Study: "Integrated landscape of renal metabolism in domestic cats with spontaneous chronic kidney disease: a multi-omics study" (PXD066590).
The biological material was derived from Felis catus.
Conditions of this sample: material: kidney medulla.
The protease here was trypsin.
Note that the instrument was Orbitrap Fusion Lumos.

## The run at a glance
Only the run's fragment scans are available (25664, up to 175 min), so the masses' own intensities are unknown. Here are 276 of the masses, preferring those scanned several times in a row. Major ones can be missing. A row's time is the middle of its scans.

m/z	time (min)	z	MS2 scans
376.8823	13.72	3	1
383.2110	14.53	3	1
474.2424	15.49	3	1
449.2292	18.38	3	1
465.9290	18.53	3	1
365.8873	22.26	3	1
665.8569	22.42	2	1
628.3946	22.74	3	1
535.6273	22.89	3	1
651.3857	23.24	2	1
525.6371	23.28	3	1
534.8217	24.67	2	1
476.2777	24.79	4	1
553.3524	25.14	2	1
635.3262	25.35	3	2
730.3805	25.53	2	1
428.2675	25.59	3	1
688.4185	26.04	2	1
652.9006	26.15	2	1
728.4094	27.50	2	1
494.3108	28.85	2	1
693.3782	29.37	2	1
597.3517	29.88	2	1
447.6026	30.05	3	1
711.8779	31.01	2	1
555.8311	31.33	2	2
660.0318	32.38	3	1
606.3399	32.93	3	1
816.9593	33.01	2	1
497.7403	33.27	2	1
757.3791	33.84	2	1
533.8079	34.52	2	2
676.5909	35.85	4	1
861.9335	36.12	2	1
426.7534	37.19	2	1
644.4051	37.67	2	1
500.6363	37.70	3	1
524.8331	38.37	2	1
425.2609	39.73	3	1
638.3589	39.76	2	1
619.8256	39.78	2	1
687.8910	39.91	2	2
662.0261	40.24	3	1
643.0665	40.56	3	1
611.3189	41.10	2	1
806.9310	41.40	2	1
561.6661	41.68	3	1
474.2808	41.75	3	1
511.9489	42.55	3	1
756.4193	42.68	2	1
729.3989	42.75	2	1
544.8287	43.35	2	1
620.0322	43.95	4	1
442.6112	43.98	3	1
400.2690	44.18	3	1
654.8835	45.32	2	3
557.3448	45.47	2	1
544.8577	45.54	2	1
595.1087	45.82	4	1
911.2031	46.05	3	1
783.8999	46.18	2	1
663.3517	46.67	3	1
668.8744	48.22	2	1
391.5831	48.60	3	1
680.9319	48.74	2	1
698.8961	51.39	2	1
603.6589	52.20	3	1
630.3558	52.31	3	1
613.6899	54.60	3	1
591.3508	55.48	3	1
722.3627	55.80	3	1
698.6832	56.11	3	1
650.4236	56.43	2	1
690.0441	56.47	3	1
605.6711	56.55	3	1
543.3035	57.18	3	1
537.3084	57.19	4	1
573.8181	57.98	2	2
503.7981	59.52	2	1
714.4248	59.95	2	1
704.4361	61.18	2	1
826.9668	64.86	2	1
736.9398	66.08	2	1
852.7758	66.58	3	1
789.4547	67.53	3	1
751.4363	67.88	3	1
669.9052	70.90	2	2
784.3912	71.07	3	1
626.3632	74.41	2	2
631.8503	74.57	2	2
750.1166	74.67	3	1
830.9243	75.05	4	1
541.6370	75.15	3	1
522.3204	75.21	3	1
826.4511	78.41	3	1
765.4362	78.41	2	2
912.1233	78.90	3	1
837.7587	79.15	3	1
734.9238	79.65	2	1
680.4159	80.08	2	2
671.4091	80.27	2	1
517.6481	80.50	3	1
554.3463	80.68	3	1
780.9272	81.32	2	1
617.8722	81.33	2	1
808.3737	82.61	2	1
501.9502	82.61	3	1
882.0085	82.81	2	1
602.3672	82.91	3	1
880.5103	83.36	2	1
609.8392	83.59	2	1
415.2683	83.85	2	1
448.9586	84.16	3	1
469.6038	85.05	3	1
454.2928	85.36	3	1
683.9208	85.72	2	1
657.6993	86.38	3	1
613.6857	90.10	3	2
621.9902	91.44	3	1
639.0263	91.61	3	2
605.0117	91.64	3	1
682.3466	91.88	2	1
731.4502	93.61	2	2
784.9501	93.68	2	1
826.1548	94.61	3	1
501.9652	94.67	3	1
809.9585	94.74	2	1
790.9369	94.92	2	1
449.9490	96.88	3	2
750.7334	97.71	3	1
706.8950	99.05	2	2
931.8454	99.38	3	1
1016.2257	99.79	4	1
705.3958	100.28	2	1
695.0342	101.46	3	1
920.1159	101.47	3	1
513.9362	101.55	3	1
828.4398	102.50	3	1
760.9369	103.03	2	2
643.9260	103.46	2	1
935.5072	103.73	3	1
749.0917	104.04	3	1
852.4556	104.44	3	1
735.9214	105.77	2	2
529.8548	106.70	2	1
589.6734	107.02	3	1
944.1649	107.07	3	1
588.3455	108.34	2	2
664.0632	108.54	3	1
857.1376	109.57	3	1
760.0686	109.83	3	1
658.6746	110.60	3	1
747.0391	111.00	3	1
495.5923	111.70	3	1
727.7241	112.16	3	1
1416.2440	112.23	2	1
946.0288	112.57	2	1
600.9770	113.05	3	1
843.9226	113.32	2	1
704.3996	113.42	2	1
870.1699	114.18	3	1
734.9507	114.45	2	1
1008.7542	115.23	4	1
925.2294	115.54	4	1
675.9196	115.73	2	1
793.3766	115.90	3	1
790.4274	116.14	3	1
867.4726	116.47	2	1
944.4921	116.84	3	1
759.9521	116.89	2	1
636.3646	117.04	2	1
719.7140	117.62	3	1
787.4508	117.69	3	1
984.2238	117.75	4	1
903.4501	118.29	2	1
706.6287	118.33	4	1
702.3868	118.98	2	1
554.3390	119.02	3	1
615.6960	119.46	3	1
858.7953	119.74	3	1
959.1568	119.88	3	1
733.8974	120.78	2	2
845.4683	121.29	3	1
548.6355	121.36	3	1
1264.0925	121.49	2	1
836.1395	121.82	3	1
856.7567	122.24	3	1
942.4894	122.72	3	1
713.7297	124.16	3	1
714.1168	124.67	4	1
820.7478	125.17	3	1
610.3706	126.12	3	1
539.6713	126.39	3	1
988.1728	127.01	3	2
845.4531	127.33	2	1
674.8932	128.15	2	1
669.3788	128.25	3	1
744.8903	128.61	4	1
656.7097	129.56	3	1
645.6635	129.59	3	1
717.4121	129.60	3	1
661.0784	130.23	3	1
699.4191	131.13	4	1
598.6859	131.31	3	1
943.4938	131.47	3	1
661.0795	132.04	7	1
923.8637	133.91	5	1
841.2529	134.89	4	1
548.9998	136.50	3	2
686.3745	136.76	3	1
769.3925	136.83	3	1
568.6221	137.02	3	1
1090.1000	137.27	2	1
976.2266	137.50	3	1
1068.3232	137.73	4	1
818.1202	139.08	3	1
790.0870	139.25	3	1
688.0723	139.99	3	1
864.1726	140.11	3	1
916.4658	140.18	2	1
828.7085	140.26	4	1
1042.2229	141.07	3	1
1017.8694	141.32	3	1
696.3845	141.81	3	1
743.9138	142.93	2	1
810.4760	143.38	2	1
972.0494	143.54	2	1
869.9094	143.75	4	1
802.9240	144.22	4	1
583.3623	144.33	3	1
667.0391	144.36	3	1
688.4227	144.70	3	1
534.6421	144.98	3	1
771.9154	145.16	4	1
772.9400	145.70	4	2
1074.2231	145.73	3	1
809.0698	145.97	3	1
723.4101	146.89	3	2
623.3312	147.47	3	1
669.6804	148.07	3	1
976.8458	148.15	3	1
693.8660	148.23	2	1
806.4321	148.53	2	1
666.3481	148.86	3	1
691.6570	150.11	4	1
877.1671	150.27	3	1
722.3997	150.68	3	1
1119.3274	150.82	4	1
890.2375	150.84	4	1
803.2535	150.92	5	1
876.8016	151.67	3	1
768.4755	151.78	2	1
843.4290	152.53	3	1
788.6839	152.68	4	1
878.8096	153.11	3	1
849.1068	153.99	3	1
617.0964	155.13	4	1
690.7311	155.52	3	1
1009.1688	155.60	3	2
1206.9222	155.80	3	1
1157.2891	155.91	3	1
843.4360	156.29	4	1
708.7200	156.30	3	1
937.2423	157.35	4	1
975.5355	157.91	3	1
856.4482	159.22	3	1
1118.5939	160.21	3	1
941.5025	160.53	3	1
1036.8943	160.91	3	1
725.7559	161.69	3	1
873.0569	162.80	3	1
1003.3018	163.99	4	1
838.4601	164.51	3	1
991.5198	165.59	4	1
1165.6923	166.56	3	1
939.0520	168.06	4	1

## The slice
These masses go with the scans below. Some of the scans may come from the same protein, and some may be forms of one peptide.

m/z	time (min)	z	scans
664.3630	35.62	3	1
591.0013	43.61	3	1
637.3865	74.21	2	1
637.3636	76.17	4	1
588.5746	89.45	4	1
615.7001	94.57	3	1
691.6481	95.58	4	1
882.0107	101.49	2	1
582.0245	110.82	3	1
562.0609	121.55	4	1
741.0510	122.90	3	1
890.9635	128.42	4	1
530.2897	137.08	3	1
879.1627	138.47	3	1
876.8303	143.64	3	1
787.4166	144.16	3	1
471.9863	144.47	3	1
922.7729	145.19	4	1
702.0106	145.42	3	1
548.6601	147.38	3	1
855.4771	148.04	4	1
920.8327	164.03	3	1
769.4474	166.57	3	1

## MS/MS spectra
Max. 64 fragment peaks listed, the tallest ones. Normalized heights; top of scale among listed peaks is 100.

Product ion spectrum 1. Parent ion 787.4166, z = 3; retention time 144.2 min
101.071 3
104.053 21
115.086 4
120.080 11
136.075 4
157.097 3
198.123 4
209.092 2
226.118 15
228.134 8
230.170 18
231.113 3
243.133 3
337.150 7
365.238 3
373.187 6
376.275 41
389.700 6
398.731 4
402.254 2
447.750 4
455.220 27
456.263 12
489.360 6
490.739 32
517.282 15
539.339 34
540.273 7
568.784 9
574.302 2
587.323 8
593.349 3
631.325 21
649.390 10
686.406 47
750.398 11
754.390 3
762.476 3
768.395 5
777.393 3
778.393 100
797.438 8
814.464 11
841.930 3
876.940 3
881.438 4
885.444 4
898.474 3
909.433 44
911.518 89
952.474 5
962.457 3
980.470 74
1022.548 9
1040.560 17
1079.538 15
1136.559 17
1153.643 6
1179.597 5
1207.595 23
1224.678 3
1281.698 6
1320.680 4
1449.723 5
Potential peptides: {"[+229.1629]-TADGGFMAVGAIEPQFYK[+229.1629]": 0.99}
Ion assignments: y1 +K[+229.1629] = 376.275 | y2 +Y = 539.339 | y3 +F = 686.406 | y4 +Q = 814.464 | y5 +P = 911.518 | y5^2 = 456.263 | y6 +E = 1040.560 | y7 +I = 1153.643 | y8 +A = 1224.678 | y9 +G = 1281.698 | b2 +[+229.1629]-TA = 402.254 | b3 +D = 517.282 | b4 +G = 574.302 | b5 +G = 631.325 | b6 +F = 778.393 | b7 +M = 909.433 | b8 +A = 980.470 | b9 +V = 1079.538 | b10 +G = 1136.559 | b11 +A = 1207.595 | b12 +I = 1320.680 | b13 +E = 1449.723 | y4-NH3 = 797.438 | y5-NH3^2 = 447.750 | y6-H2O = 1022.548 | b8-H2O = 962.457 | a6 = 750.398 | a7 = 881.438 | a8 = 952.474 | a11 = 1179.597 | int(VG) = 157.097 | int(PQ-CO) = 198.123 | int(PQ) = 226.118 | int(AVG) = 228.134 | int(IE) = 243.133 | int(PQF) = 373.187 | Q immonium = 101.071 | M immonium = 104.053 | F immonium = 120.080 | Y immonium = 136.075 | tag ion = 230.170

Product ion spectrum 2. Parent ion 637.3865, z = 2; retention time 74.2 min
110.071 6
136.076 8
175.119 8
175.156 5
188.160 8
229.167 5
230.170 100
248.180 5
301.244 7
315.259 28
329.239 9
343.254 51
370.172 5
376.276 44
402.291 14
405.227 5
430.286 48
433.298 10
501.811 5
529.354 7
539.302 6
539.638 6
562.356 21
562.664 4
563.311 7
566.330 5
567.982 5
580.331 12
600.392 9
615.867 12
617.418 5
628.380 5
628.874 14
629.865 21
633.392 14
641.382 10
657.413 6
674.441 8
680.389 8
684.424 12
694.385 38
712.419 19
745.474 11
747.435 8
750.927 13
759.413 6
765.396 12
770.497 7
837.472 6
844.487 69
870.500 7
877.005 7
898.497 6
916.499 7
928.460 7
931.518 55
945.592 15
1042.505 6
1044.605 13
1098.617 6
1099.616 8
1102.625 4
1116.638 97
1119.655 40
Potential peptides: {"[+229.1629]-LSPNAWK[+229.1629]": 0.99}
Ion assignments: y1 +K[+229.1629] = 376.276 | y2 +W = 562.356 | y3 +A = 633.392 | y4 +N = 747.435 | y5 +P = 844.487 | y6 +S = 931.518 | b1 +[+229.1629]-L = 343.254 | b2 +S = 430.286 | b4 +PN = 641.382 | b5 +A = 712.419 | b6 +W = 898.497 | a1 = 315.259 | a2 = 402.291 | a5 = 684.424 | a6 = 870.500 | p-H2O^2 = 628.380 | p-NH3^2 = 628.874 | int(SPNA) = 370.172 | tag ion = 230.170

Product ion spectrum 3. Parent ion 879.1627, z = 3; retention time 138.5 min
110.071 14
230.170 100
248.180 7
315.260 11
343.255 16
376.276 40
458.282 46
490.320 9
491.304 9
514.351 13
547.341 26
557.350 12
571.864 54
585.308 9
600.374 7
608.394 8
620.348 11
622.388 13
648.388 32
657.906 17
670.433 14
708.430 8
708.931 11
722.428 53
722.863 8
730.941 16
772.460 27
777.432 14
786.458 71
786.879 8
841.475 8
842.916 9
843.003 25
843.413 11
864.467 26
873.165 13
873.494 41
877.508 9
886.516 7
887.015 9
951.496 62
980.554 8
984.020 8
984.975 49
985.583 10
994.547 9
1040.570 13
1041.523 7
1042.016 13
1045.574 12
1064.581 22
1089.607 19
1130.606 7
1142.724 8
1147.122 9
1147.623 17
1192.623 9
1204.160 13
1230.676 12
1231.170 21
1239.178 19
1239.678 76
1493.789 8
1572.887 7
Potential peptides: {"[+229.1629]-IDVLK[+229.1629]DTAEQISSETGNK[+229.1629]": 0.99}
Ion assignments: y1 +K[+229.1629] = 376.276 | y2 +N = 490.320 | y3 +G = 547.341 | y4 +T = 648.388 | y5 +E = 777.432 | y6 +S = 864.467 | y7 +S = 951.496 | y8 +I = 1064.581 | y16^2 = 1089.607 | y17^2 +D = 1147.122 | b1 +[+229.1629]-I = 343.255 | b2 +D = 458.282 | b3 +V = 557.350 | b4 +L = 670.433 | b5^2 +K[+229.1629] = 514.351 | b6 +D = 1142.724 | b6^2 = 571.864 | b7^2 +T = 622.388 | b8^2 +A = 657.906 | b9^2 +E = 722.428 | b10^2 +Q = 786.458 | b11^2 +I = 843.003 | b12^2 +S = 886.516 | b14^2 +SE = 994.547 | b17^2 +TGN = 1130.606 | b12-H2O^2 = 877.508 | a1 = 315.260 | p-H2O^3 = 873.165 | p-NH3^3 = 873.494 | tag ion = 230.170 | b12^2+i = 887.015 | y17^2+i = 1147.623

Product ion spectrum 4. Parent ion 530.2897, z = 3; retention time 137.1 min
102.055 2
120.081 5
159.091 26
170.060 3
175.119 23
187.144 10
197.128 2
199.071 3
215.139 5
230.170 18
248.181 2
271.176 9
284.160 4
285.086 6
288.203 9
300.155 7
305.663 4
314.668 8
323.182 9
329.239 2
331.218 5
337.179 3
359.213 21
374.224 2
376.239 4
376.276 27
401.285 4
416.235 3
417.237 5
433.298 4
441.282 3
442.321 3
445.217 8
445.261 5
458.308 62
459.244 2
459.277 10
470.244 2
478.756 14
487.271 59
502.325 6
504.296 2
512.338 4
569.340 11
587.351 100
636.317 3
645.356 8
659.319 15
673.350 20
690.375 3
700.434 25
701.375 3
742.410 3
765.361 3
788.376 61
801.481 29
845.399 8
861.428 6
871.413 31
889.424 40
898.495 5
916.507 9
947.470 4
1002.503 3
Potential peptides: {"[+229.1629]-EQWDTIEGLIR": 0.99}
Ion assignments: y1 +R = 175.119 | y2 +I = 288.203 | y3 +L = 401.285 | y4 +G = 458.308 | y5 +E = 587.351 | y6 +I = 700.434 | y7 +T = 801.481 | y8 +D = 916.507 | b1 +[+229.1629]-E = 359.213 | b2 +Q = 487.271 | b3 +W = 673.350 | b4 +D = 788.376 | b5 +T = 889.424 | b6 +I = 1002.503 | y2-NH3 = 271.176 | y4-NH3 = 441.282 | y5-H2O = 569.340 | y8-H2O = 898.495 | b2-NH3 = 470.244 | b5-H2O = 871.413 | a1 = 331.218 | a2 = 459.277 | a3 = 645.356 | a5 = 861.428 | int(TI-CO) = 187.144 | int(TI-H2O) = 197.128 | int(TI) = 215.139 | int(IEG) = 300.155 | E immonium = 102.055 | W immonium = 159.091 | tag ion = 230.170

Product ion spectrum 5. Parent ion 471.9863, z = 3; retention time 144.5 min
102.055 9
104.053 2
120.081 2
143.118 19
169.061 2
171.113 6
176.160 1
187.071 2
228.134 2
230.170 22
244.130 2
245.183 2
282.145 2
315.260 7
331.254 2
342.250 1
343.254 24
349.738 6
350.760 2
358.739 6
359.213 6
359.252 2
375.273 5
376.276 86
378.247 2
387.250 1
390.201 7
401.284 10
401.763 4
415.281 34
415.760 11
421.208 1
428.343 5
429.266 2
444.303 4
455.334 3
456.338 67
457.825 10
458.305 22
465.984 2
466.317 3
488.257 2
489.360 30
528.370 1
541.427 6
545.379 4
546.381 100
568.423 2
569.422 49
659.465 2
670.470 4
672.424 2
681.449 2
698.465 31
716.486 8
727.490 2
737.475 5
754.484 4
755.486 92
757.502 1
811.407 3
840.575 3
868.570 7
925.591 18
Potential peptides: {"[+229.1629]-LLIEGLGLK[+229.1629]": 0.99}
Ion assignments: y1 +K[+229.1629] = 376.276 | y2 +L = 489.360 | y2^2 = 245.183 | y3 +G = 546.381 | y4 +L = 659.465 | y5 +G = 716.486 | b1 +[+229.1629]-L = 343.254 | b2 +L = 456.338 | b3 +I = 569.422 | b4 +E = 698.465 | b5 +G = 755.486 | b6 +L = 868.570 | b7 +G = 925.591 | y1-NH3 = 359.252 | y3-H2O = 528.370 | b5-H2O = 737.475 | a1 = 315.260 | a2 = 428.343 | a3 = 541.427 | a4 = 670.470 | a5 = 727.490 | a6 = 840.575 | p-H2O^3 = 465.984 | int(GL-CO) = 143.118 | int(EG-H2O) = 169.061 | int(GL) = 171.113 | int(EG) = 187.071 | int(GLG) = 228.134 | E immonium = 102.055 | tag ion = 230.170

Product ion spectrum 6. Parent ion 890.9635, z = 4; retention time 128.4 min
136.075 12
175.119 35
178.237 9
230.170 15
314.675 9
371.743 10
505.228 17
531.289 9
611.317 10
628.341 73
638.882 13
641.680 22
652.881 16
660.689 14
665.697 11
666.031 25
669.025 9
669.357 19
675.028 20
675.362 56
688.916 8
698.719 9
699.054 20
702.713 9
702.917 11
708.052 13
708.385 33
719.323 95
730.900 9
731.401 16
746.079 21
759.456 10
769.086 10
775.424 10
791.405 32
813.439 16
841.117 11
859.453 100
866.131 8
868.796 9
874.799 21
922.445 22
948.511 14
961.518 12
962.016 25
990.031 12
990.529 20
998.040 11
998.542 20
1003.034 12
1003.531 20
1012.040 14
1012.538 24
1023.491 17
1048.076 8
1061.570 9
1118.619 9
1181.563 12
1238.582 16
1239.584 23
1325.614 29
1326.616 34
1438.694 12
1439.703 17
Potential peptides: unknown

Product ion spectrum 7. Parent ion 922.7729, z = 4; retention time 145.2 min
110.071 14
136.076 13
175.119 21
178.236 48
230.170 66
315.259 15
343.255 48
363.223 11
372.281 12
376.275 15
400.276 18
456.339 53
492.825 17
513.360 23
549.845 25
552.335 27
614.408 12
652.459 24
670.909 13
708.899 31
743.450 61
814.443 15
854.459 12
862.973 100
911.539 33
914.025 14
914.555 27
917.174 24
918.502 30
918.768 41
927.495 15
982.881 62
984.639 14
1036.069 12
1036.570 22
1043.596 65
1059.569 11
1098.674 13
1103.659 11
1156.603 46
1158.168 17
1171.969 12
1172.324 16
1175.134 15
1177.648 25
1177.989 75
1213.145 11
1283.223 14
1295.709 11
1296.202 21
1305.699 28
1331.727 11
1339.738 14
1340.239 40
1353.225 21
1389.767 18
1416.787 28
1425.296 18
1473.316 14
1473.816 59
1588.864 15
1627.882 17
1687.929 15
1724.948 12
Potential peptides: {"[+229.1629]-GLLTEPAVNSYLLAERDIYLENPEIK[+229.1629]IR": 0.90}
Ion assignments: y1 +R = 175.119 | y6 = 984.639 | y6^2 = 492.825 | y7 +N = 1098.674 | y7^2 = 549.845 | y9^2 +LE = 670.909 | y20^2 = 1339.738 | y23^2 +PAV = 1473.316 | b2 +[+229.1629]-GL = 400.276 | b3 +L = 513.360 | b4 +T = 614.408 | b5 +E = 743.450 | b7 +PA = 911.539 | b17^2 = 1036.570 | b21^2 = 1295.709 | y15-NH3^2 = 1036.069 | a2 = 372.281 | Y immonium = 136.076 | tag ion = 230.170 | b21^2+i = 1296.202 | y20^2+i = 1340.239
Probable co-eluting peptide: [+229.1629]-ILPVFDEPPNPTDVEETLK[+229.1629]R (3+), giving b2 = 456.339 | b4 = 652.459 | b6 = 914.555 | b7 = 1043.596 | y7 = 1103.659 | y10 = 1416.787 | y12 = 1627.882 | y13 = 1724.948

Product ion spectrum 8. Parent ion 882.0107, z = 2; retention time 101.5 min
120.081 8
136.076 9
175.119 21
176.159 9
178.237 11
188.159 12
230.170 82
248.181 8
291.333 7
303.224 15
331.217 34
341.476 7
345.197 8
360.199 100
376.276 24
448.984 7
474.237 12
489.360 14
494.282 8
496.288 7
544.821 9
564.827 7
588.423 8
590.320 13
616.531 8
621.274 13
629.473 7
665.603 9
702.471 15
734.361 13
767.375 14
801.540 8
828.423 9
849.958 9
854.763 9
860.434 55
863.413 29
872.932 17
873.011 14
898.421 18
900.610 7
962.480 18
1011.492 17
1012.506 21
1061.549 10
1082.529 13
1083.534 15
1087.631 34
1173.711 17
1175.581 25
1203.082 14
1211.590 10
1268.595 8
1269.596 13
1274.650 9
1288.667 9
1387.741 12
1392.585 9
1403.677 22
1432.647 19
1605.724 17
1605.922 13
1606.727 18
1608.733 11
Potential peptides: {"[+229.1629]-TMQGSEVVNVLK[+229.1629]": 0.99}
Ion assignments: y1 +K[+229.1629] = 376.276 | y2 +L = 489.360 | y3 +V = 588.423 | y4 +N = 702.471 | y5 +V = 801.540 | y6 +V = 900.610 | y9 +GSE = 1173.711 | b1 +[+229.1629]-T = 331.217 | b3 +MQ = 590.320 | b5 +GS = 734.361 | b6 +E = 863.413 | b7 +V = 962.480 | b8 +V = 1061.549 | b9 +N = 1175.581 | b10 +V = 1274.650 | b11 +L = 1387.741 | a1 = 303.224 | p-H2O^2 = 873.011 | tag ion = 230.170
Probable co-eluting peptide: [+229.1629]-TYGESMLYLDGQR (2+), giving y1 = 175.119 | y3 = 360.199 | b2 = 494.282 | b5 = 767.375 | b6 = 898.421 | y9 = 1082.529 | y11 = 1268.595

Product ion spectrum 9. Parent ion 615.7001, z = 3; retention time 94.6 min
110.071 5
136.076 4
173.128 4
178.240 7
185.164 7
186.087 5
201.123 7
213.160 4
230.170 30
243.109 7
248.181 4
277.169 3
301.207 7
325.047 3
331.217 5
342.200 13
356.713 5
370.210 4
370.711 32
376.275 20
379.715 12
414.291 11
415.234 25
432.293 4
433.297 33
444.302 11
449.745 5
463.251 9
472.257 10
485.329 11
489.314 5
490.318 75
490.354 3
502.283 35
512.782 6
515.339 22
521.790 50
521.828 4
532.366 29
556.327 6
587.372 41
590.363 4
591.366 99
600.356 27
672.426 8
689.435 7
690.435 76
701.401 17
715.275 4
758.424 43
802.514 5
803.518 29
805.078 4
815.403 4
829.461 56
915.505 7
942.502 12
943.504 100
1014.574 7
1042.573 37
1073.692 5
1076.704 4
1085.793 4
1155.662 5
Potential peptides: {"[+229.1629]-AIADTGANVIVTGGK[+229.1629]": 0.99}
Ion assignments: y1 +K[+229.1629] = 376.275 | y2 +G = 433.297 | y3 +G = 490.318 | y4 +T = 591.366 | y5 +V = 690.435 | y6 +I = 803.518 | b1 +[+229.1629]-A = 301.207 | b2 +I = 414.291 | b3 +A = 485.329 | b4 +D = 600.356 | b5 +T = 701.401 | b6 +G = 758.424 | b7 +A = 829.461 | b8 +N = 943.504 | b9 +V = 1042.573 | b10 +I = 1155.662 | y5-H2O = 672.426 | a8 = 915.505 | a9 = 1014.574 | int(VT-CO) = 173.128 | int(VI-CO) = 185.164 | int(AN) = 186.087 | int(VT) = 201.123 | int(VI) = 213.160 | int(GAN) = 243.109 | tag ion = 230.170

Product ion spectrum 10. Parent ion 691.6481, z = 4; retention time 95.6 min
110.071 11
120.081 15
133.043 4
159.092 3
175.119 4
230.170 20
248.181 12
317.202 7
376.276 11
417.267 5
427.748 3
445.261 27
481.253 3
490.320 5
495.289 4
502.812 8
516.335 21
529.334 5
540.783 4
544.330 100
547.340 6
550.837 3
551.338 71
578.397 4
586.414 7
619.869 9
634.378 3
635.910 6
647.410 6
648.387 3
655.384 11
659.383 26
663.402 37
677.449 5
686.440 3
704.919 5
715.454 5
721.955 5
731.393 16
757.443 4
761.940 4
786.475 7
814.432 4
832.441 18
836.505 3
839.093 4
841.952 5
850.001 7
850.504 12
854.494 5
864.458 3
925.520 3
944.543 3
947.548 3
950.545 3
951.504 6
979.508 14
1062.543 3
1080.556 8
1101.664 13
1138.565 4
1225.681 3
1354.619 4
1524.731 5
Relative to scan 3, this peptide measures about 128.10 Da heavier. Shared peaks include scan 3's y1, y2, y3, y4, y6 and y7. Moved by the same mass, divided by the ion's charge: that scan's b5^2 to 578.397 (b6^2 here), b6^2 to 635.910 (b7^2 here), b7^2 to 686.440 (b8^2 here), b8^2 to 721.955 (b9^2 here), b9^2 to 786.475 (b10^2 here).
Potential peptides: {"[+229.1629]-KIDVLK[+229.1629]DTAEQISSETGNK[+229.1629]": 0.65, "K[+229.1629]IDVLK[+229.1629]DTAEQISSETGNK[+229.1629]": 0.20}
The doubt is over which residue is modified.
Ion assignments (first sequence): y1 +K[+229.1629] = 376.276 | y2 +N = 490.320 | y3 +G = 547.340 | y4 +T = 648.387 | y6 +SE = 864.458 | y7 +S = 951.504 | b6^2 = 578.397 | b7^2 +D = 635.910 | b8^2 +T = 686.440 | b9^2 +A = 721.955 | b10^2 +E = 786.475 | b11^2 +Q = 850.504 | tag ion = 230.170

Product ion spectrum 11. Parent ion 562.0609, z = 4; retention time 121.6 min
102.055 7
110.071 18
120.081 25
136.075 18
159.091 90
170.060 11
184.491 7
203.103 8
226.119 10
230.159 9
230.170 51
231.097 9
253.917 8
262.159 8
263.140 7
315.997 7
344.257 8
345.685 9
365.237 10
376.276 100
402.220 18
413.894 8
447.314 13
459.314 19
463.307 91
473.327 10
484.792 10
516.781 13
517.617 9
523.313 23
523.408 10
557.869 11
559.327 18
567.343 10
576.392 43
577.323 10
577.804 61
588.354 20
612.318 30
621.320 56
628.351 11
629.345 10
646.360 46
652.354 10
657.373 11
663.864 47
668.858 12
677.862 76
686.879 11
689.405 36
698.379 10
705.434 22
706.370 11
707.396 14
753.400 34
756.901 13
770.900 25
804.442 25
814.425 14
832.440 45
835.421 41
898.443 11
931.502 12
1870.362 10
Potential peptides: {"[+229.1629]-GDARPAEIDSLWEISK[+229.1629]": 0.99}
Ion assignments: y1 +K[+229.1629] = 376.276 | y2 +S = 463.307 | y3 +I = 576.392 | y4 +E = 705.434 | b2 +[+229.1629]-GD = 402.220 | b9^2 = 577.804 | b10^2 +S = 621.320 | b11^2 +L = 677.862 | b12^2 +W = 770.900 | b13^2 +E = 835.421 | b10-H2O^2 = 612.318 | b11-H2O^2 = 668.858 | E immonium = 102.055 | W immonium = 159.091 | tag ion = 230.170

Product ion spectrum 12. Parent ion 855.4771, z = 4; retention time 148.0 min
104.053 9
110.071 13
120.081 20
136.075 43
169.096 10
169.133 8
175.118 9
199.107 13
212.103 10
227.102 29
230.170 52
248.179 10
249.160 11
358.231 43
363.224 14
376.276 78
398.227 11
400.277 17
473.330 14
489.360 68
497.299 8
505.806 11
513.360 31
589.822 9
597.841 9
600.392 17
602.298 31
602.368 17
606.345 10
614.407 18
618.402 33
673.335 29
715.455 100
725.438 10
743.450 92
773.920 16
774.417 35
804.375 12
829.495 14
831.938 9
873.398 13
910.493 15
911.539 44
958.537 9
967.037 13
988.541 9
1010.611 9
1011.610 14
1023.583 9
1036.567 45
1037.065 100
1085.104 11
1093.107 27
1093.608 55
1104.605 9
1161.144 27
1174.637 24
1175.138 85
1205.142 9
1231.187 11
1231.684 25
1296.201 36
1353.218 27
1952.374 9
Against scan 7, this peptide measures about 269.18 Da lighter. The peaks in common include that scan's b2, b3, b4, b5, b7 and b17^2. Moved by the same mass, divided by the ion's charge: scan 7's y6 to 715.455 (y4 here), y6^2 to 358.231 (y4^2 here), y7 to 829.495 (y5 here), y20^2 to 1205.142 (y18^2 here).
Potential peptides: {"[+229.1629]-GLLTEPAVNSYLLAERDIYLENPEIK[+229.1629]": 0.99}
Ion assignments: y1 +K[+229.1629] = 376.276 | y2 +I = 489.360 | y3 +E = 618.402 | y4 +P = 715.455 | y4^2 = 358.231 | y5 +N = 829.495 | y6 +E = 958.537 | y16^2 = 1104.605 | y18^2 +NS = 1205.142 | b2 +[+229.1629]-GL = 400.277 | b3 +L = 513.360 | b4 +T = 614.407 | b5 +E = 743.450 | b7 +PA = 911.539 | b8 +V = 1010.611 | b17^2 = 1036.567 | b18^2 +I = 1093.107 | b19^2 +Y = 1174.637 | b20^2 +L = 1231.187 | y3-H2O = 600.392 | b5-H2O = 725.438 | int(PA) = 169.096 | int(EP-CO) = 199.107 | int(NP) = 212.103 | int(EP) = 227.102 | Y immonium = 136.075 | tag ion = 230.170 | b17^2+i = 1037.065 | b18^2+i = 1093.608 | b20^2+i = 1231.684

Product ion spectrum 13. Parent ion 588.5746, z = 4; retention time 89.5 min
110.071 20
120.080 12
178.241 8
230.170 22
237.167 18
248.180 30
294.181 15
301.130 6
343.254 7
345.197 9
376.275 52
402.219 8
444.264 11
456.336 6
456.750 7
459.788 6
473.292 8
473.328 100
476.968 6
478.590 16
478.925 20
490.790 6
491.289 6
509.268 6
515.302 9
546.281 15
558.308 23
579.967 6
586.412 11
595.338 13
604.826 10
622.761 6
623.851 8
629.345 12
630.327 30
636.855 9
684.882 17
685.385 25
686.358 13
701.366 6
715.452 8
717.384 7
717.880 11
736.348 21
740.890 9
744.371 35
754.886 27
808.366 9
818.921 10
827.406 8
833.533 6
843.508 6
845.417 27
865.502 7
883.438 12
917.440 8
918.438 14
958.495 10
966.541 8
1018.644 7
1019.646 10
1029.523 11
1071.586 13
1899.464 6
Potential peptides: {"[+229.1629]-DVNADTILHYHQELPK[+229.1629]": 0.99}
Ion assignments: y1 +K[+229.1629] = 376.275 | y2 +P = 473.328 | y2^2 = 237.167 | y3 +L = 586.412 | y4 +E = 715.452 | y5 +Q = 843.508 | y6^2 +H = 490.790 | b1 +[+229.1629]-D = 345.197 | b2 +V = 444.264 | b3 +N = 558.308 | b4 +A = 629.345 | b5 +D = 744.371 | b6 +T = 845.417 | b7 +I = 958.495 | b8 +L = 1071.586 | b9^2 +H = 604.826 | b10^2 +Y = 686.358 | b11^2 +H = 754.886 | b12^2 +Q = 818.921 | b12^3 = 546.281 | b13^2 +E = 883.438 | b6-H2O = 827.406 | int(HY) = 301.130 | H immonium = 110.071 | tag ion = 230.170 | y6^2+i = 491.289

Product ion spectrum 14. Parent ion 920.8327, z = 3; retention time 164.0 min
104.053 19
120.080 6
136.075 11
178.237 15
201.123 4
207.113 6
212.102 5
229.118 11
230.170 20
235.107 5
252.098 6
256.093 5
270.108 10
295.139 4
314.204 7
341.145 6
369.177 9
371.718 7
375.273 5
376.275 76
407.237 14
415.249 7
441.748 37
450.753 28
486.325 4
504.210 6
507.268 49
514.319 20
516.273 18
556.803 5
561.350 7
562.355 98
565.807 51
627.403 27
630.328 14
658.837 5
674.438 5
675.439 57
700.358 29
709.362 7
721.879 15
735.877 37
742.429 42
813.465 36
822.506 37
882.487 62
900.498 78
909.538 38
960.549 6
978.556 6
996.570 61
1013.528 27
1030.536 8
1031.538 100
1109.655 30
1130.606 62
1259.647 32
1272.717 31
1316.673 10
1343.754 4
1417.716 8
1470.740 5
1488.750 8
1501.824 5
Potential peptides: {"[+229.1629]-GQVIDASMVEGTAYLSSFLWK[+229.1629]": 0.90}
Ion assignments: y1 +K[+229.1629] = 376.275 | y2 +W = 562.355 | y3 +L = 675.439 | y4 +F = 822.506 | y5 +S = 909.538 | y6 +S = 996.570 | y7 +L = 1109.655 | y8 +Y = 1272.717 | y9 +A = 1343.754 | y11 +GT = 1501.824 | b2 +[+229.1629]-GQ = 415.249 | b3 +V = 514.319 | b4 +I = 627.403 | b5 +D = 742.429 | b6 +A = 813.465 | b7 +S = 900.498 | b8 +M = 1031.538 | b9 +V = 1130.606 | b10 +E = 1259.647 | b11 +G = 1316.673 | b12 +T = 1417.716 | b13 +A = 1488.750 | y6-H2O = 978.556 | b7-H2O = 882.487 | b8-H2O = 1013.528 | b13-H2O = 1470.740 | a3 = 486.325 | int(LS) = 201.123 | int(AY-CO) = 207.113 | int(ID) = 229.118 | int(AY) = 235.107 | M immonium = 104.053 | F immonium = 120.080 | Y immonium = 136.075 | tag ion = 230.170

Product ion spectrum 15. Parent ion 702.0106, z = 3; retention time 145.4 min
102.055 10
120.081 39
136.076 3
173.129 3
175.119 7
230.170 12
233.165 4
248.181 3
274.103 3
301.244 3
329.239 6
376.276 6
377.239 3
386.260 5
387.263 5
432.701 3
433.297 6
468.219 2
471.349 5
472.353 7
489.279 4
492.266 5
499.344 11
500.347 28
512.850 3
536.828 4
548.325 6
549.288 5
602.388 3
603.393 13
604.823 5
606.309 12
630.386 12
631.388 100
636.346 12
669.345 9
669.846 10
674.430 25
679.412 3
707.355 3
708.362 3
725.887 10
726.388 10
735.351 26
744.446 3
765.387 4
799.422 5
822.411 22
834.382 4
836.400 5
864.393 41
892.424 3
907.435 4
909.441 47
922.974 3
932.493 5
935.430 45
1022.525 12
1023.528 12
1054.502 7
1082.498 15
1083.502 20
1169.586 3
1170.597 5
Potential peptides: {"[+229.1629]-FDGGEEAFISGEFNSLR": 0.99}
Ion assignments: y1 +R = 175.119 | y4 +NSL = 489.279 | y5 +F = 636.346 | y6 +E = 765.387 | y7 +G = 822.411 | y8 +S = 909.441 | y9 +I = 1022.525 | y10 +F = 1169.586 | b1 +[+229.1629]-F = 377.239 | b2 +D = 492.266 | b3 +G = 549.288 | b4 +G = 606.309 | b5 +E = 735.351 | b6 +E = 864.393 | b7 +A = 935.430 | b8 +F = 1082.498 | y8-NH3 = 892.424 | a5 = 707.355 | a6 = 836.400 | a7 = 907.435 | a8 = 1054.502 | int(SGE) = 274.103 | E immonium = 102.055 | F immonium = 120.081 | tag ion = 230.170 | y9+i = 1023.528 | b8+i = 1083.502

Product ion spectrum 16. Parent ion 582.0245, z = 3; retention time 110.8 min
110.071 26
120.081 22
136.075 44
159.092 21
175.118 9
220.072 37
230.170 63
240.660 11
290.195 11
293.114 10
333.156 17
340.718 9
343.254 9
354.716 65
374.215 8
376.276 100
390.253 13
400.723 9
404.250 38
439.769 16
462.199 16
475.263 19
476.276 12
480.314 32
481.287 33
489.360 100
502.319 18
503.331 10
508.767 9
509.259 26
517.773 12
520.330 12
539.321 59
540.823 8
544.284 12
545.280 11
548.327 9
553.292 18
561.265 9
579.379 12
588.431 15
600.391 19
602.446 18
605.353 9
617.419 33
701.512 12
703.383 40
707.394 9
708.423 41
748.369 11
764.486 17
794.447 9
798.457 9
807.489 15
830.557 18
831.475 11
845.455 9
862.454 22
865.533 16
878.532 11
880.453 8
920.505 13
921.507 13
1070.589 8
Potential peptides: {"[+229.1629]-LHVEVATFQLK[+229.1629] with an M+1 precursor": 0.99}
Ion assignments: y1 +K[+229.1629] = 376.276 | y2 +L = 489.360 | y3 +Q = 617.419 | y4 +F = 764.486 | y5 +T = 865.533 | b1 +[+229.1629]-L = 343.254 | b2 +H = 480.314 | b2^2 = 240.660 | b3 +V = 579.379 | b3^2 = 290.195 | b4 +E = 708.423 | b4^2 = 354.716 | b5 +V = 807.489 | b5^2 = 404.250 | b6 +A = 878.532 | b6^2 = 439.769 | y3-NH3 = 600.391 | b7-H2O^2 = 481.287 | H immonium = 110.071 | F immonium = 120.081 | tag ion = 230.170

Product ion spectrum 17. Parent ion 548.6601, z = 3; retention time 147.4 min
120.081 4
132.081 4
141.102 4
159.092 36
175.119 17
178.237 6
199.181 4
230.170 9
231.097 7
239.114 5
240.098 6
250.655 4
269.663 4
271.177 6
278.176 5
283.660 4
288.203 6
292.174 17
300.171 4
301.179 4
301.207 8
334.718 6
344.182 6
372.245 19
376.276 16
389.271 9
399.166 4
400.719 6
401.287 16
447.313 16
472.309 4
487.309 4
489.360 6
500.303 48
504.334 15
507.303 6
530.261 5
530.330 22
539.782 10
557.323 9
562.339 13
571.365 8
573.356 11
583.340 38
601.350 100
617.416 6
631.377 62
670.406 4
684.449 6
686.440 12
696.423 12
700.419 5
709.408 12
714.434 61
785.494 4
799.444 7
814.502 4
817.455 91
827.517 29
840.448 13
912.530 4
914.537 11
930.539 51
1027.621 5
Potential peptides: {"[+229.1629]-AAQTLLWTELIR": 0.99}
Ion assignments: y1 +R = 175.119 | y2 +I = 288.203 | y3 +L = 401.287 | y4 +E = 530.330 | y5 +T = 631.377 | y6 +W = 817.455 | y7 +L = 930.539 | b1 +[+229.1629]-A = 301.207 | b2 +A = 372.245 | b3 +Q = 500.303 | b4 +T = 601.350 | b5 +L = 714.434 | b6 +L = 827.517 | y2-NH3 = 271.177 | y6-H2O = 799.444 | y6-NH3^2 = 400.719 | y7-H2O = 912.530 | b4-H2O = 583.340 | b5-H2O = 696.423 | a3 = 472.309 | a4 = 573.356 | a5 = 686.440 | int(TE) = 231.097 | int(LW) = 300.171 | int(TEL) = 344.182 | int(LWTE) = 530.261 | W immonium = 159.092 | tag ion = 230.170

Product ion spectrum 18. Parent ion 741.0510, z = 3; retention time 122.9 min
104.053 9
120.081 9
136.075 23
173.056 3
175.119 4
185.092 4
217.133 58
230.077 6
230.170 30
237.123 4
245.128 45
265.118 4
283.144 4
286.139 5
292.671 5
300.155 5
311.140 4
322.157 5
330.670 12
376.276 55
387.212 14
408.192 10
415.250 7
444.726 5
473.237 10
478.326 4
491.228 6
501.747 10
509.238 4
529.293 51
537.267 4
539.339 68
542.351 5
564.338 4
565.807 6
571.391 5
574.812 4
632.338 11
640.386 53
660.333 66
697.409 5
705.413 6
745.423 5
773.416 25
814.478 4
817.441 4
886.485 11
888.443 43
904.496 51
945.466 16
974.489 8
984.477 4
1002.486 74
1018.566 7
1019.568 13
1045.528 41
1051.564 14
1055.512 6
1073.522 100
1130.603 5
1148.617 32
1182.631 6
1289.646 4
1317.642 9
Potential peptides: {"[+229.1629]-GQNMLDGGAPFYTTYK[+229.1629]": 0.99}
Ion assignments: y1 +K[+229.1629] = 376.276 | y2 +Y = 539.339 | y3 +T = 640.386 | y5 +YT = 904.496 | y6 +F = 1051.564 | y7 +P = 1148.617 | y7^2 = 574.812 | b2 +[+229.1629]-GQ = 415.250 | b3 +N = 529.293 | b4 +M = 660.333 | b5 +L = 773.416 | b6 +D = 888.443 | b7 +G = 945.466 | b8 +G = 1002.486 | b9 +A = 1073.522 | b11 +PF = 1317.642 | y5-H2O = 886.485 | y7-H2O = 1130.603 | y7-H2O^2 = 565.807 | b8-H2O = 984.477 | b9-H2O = 1055.512 | a4 = 632.338 | a5 = 745.423 | a8 = 974.489 | a9 = 1045.528 | a11 = 1289.646 | int(DG) = 173.056 | int(PF-CO) = 217.133 | int(DGG) = 230.077 | int(YT-CO) = 237.123 | int(PF) = 245.128 | int(YT) = 265.118 | int(FY-CO) = 283.144 | int(LDG) = 286.139 | int(FY) = 311.140 | int(PFY) = 408.192 | int(PFYT) = 509.238 | M immonium = 104.053 | F immonium = 120.081 | Y immonium = 136.075 | tag ion = 230.170

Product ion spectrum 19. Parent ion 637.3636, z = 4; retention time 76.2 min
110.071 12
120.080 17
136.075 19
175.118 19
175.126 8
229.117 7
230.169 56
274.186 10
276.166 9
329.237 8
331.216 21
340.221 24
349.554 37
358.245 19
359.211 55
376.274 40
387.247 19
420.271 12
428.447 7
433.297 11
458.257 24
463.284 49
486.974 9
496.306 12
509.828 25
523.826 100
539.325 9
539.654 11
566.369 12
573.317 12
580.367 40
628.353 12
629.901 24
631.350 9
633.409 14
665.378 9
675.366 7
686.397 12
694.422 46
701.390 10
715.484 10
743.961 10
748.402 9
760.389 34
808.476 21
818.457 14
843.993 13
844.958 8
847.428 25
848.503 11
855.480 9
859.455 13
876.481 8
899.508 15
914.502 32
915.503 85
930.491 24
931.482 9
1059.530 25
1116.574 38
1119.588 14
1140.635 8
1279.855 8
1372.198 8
Potential peptides: {"[+229.1629]-K[+229.1629]QPPHLVEVEAVEQNITR with an M+1 precursor": 0.90}
Ion assignments: y1 +R = 175.118 | y2 +T = 276.166 | y5 +QNI = 631.350 | y6 +E = 760.389 | y7 +V = 859.455 | y8 +A = 930.491 | y9 +E = 1059.530 | b2 +[+229.1629]-K[+229.1629]Q = 715.484 | b2^2 = 358.245 | b5^2 +PPH = 523.826 | b5^3 = 349.554 | b6^2 +L = 580.367 | b6^3 = 387.247 | b7^2 +V = 629.901 | b7^3 = 420.271 | b8^2 +E = 694.422 | b8^3 = 463.284 | b9^2 +V = 743.961 | b9^3 = 496.306 | b10^2 +E = 808.476 | b10^3 = 539.325 | b11^2 +A = 843.993 | int(VE) = 229.117 | H immonium = 110.071 | tag ion = 230.169 | b10^3+i = 539.654

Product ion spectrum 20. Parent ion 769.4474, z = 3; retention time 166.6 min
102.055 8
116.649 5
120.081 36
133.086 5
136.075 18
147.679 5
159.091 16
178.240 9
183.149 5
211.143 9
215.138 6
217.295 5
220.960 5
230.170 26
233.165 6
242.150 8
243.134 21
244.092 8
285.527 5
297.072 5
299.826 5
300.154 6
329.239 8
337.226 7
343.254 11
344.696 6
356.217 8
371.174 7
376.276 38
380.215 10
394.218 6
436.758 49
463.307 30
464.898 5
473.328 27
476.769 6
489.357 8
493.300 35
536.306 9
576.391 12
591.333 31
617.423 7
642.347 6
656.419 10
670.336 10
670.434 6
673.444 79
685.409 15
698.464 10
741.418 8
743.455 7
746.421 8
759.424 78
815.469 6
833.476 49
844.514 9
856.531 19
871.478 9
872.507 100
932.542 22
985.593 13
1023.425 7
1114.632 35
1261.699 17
Potential peptides: {"[+229.1629]-VFDPALLEFLVC[+57.0215]PLSK[+229.1629]": 0.99}
Ion assignments: y1 +K[+229.1629] = 376.276 | y2 +S = 463.307 | y3 +L = 576.391 | y4 +P = 673.444 | y4^2 = 337.226 | y5 +C[+57.0215] = 833.476 | y6 +V = 932.542 | b1 +[+229.1629]-V = 329.239 | b3 +FD = 591.333 | b5 +PA = 759.424 | b6 +L = 872.507 | b7 +L = 985.593 | b8 +E = 1114.632 | b9 +F = 1261.699 | y4-NH3 = 656.419 | y5-H2O = 815.469 | b5-H2O = 741.418 | a6 = 844.514 | int(PL-CO) = 183.149 | int(PL) = 211.143 | int(LE-CO) = 215.138 | int(LE) = 243.134 | int(LLE) = 356.217 | int(C[+57.0215]PL) = 371.174 | E immonium = 102.055 | F immonium = 120.081 | tag ion = 230.170

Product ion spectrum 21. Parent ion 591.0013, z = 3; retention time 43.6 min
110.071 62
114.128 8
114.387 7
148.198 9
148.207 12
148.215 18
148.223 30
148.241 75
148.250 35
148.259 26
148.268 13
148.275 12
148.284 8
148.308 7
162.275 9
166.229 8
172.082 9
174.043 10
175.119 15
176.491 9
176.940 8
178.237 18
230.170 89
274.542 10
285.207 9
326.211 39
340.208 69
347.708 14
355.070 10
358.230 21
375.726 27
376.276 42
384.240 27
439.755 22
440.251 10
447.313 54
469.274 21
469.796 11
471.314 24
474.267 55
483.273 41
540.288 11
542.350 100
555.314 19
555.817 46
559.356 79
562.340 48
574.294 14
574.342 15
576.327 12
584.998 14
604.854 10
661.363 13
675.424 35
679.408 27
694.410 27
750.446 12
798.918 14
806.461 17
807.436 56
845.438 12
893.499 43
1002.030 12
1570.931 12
Potential peptides: {"[+229.1629]-QLAHAQSMLDAK[+229.1629]": 0.99}
Ion assignments: y1 +K[+229.1629] = 376.276 | y2 +A = 447.313 | y3 +D = 562.340 | y4 +L = 675.424 | y5 +M = 806.461 | y6 +S = 893.499 | b1 +[+229.1629]-Q = 358.230 | b2 +L = 471.314 | b3 +A = 542.350 | b4 +H = 679.408 | b4^2 = 340.208 | b5 +A = 750.446 | b5^2 = 375.726 | b6^2 +Q = 439.755 | b7^2 +S = 483.273 | b7-H2O^2 = 474.267 | p-H2O^3 = 584.998 | H immonium = 110.071 | tag ion = 230.170

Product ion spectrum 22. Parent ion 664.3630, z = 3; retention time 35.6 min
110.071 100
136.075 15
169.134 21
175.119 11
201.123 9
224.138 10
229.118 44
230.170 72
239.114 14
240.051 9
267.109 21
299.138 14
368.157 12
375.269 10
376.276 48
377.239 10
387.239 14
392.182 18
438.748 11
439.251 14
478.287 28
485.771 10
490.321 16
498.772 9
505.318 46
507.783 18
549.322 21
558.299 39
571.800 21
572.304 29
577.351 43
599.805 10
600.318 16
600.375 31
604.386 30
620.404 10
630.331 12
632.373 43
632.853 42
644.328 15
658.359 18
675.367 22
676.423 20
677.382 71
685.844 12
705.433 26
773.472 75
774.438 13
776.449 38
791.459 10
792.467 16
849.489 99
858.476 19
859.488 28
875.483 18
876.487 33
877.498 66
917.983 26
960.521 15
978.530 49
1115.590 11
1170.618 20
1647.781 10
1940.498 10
Potential peptides: no peptide assigned

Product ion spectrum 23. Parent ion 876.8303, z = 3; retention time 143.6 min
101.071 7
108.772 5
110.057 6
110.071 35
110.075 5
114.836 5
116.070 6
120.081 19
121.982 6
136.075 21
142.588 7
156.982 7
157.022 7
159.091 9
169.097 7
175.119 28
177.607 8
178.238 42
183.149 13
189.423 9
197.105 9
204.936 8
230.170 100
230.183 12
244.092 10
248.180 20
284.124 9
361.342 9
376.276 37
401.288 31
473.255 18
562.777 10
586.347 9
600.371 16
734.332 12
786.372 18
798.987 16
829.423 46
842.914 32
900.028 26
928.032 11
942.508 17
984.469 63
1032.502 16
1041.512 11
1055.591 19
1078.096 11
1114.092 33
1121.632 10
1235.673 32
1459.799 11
Potential peptides: {"[+229.1629]-QDLQDLLIAK[+229.1629]EEQEDLLR with an M+1 precursor": 0.99}
Ion assignments: y1 +R = 175.119 | y3 +LL = 401.288 | y10 = 1459.799 | y13^2 +LLI = 900.028 | b2 +[+229.1629]-QD = 473.255 | b5 +LQD = 829.423 | b6 +L = 942.508 | b7 +L = 1055.591 | b10^2 +IAK[+229.1629] = 798.987 | b12^2 +EE = 928.032 | b15^2 +QED = 1114.092 | Q immonium = 101.071 | tag ion = 230.170

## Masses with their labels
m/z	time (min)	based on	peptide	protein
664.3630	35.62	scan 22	unlabelled	-
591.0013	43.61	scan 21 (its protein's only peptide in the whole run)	[+229.1629]-QLAHAQSMLDAK[+229.1629]	EBP (rests on one peptide)
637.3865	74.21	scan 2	[+229.1629]-LSPNAWK[+229.1629]	NADK
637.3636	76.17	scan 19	[+229.1629]-K[+229.1629]QPPHLVEVEAVEQNITR with an M+1 precursor	MYO7B
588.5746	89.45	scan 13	[+229.1629]-DVNADTILHYHQELPK[+229.1629]	MYO7B
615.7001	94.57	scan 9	[+229.1629]-AIADTGANVIVTGGK[+229.1629]	CCT8
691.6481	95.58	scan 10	[+229.1629]-KIDVLK[+229.1629]DTAEQISSETGNK[+229.1629] (site uncertain)	NADK
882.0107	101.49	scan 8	[+229.1629]-TMQGSEVVNVLK[+229.1629]	PDCD6IP
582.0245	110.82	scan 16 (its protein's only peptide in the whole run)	[+229.1629]-LHVEVATFQLK[+229.1629] with an M+1 precursor	HTATSF1 (rests on one peptide)
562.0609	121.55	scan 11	[+229.1629]-GDARPAEIDSLWEISK[+229.1629]	NDUFV1
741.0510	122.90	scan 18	[+229.1629]-GQNMLDGGAPFYTTYK[+229.1629]	SLC45A2
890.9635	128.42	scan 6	unlabelled	-
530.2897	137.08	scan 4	[+229.1629]-EQWDTIEGLIR	NADK
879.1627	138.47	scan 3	[+229.1629]-IDVLK[+229.1629]DTAEQISSETGNK[+229.1629]	NADK
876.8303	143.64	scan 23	[+229.1629]-QDLQDLLIAK[+229.1629]EEQEDLLR with an M+1 precursor	CGNL1
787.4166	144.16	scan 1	[+229.1629]-TADGGFMAVGAIEPQFYK[+229.1629]	SLC45A2
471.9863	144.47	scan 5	[+229.1629]-LLIEGLGLK[+229.1629]	SLC45A2
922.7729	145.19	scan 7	[+229.1629]-GLLTEPAVNSYLLAERDIYLENPEIK[+229.1629]IR	TGM2
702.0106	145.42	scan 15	[+229.1629]-FDGGEEAFISGEFNSLR	NADK
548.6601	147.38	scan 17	[+229.1629]-AAQTLLWTELIR	NDUFS8
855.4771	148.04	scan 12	[+229.1629]-GLLTEPAVNSYLLAERDIYLENPEIK[+229.1629]	TGM2
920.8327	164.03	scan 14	[+229.1629]-GQVIDASMVEGTAYLSSFLWK[+229.1629]	SLC45A2
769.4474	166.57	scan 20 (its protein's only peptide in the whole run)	[+229.1629]-VFDPALLEFLVC[+57.0215]PLSK[+229.1629]	PYURF (rests on one peptide)

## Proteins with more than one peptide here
- Scans 1, 5, 14 and 18: 4 peptides of Alpha-methylacyl-CoA racemase (SLC45A2, A0ABI7Y157). These scans cover residues 177-197 and 209-251 of its 362 residues.
- Scans 2, 3, 4, 10 and 15: 5 peptides of 2,4-dienoyl-CoA reductase 1 (NADK, A0ABI7YMC4). These scans cover residues 289-307, 353-359, 496-512 and 517-527 of its 532 residues.
- Scans 7 and 12: 2 peptides of Protein-glutamine gamma-glutamyltransferase 2 (TGM2, A0ABI7XZM1). These scans cover residues 668-695 of its 790 residues.
- Scans 13 and 19: 2 peptides of Myosin VIIB (MYO7B, A0ABI7YG53). These scans cover residues 1782-1799 and 1904-1919 of its 2115 residues.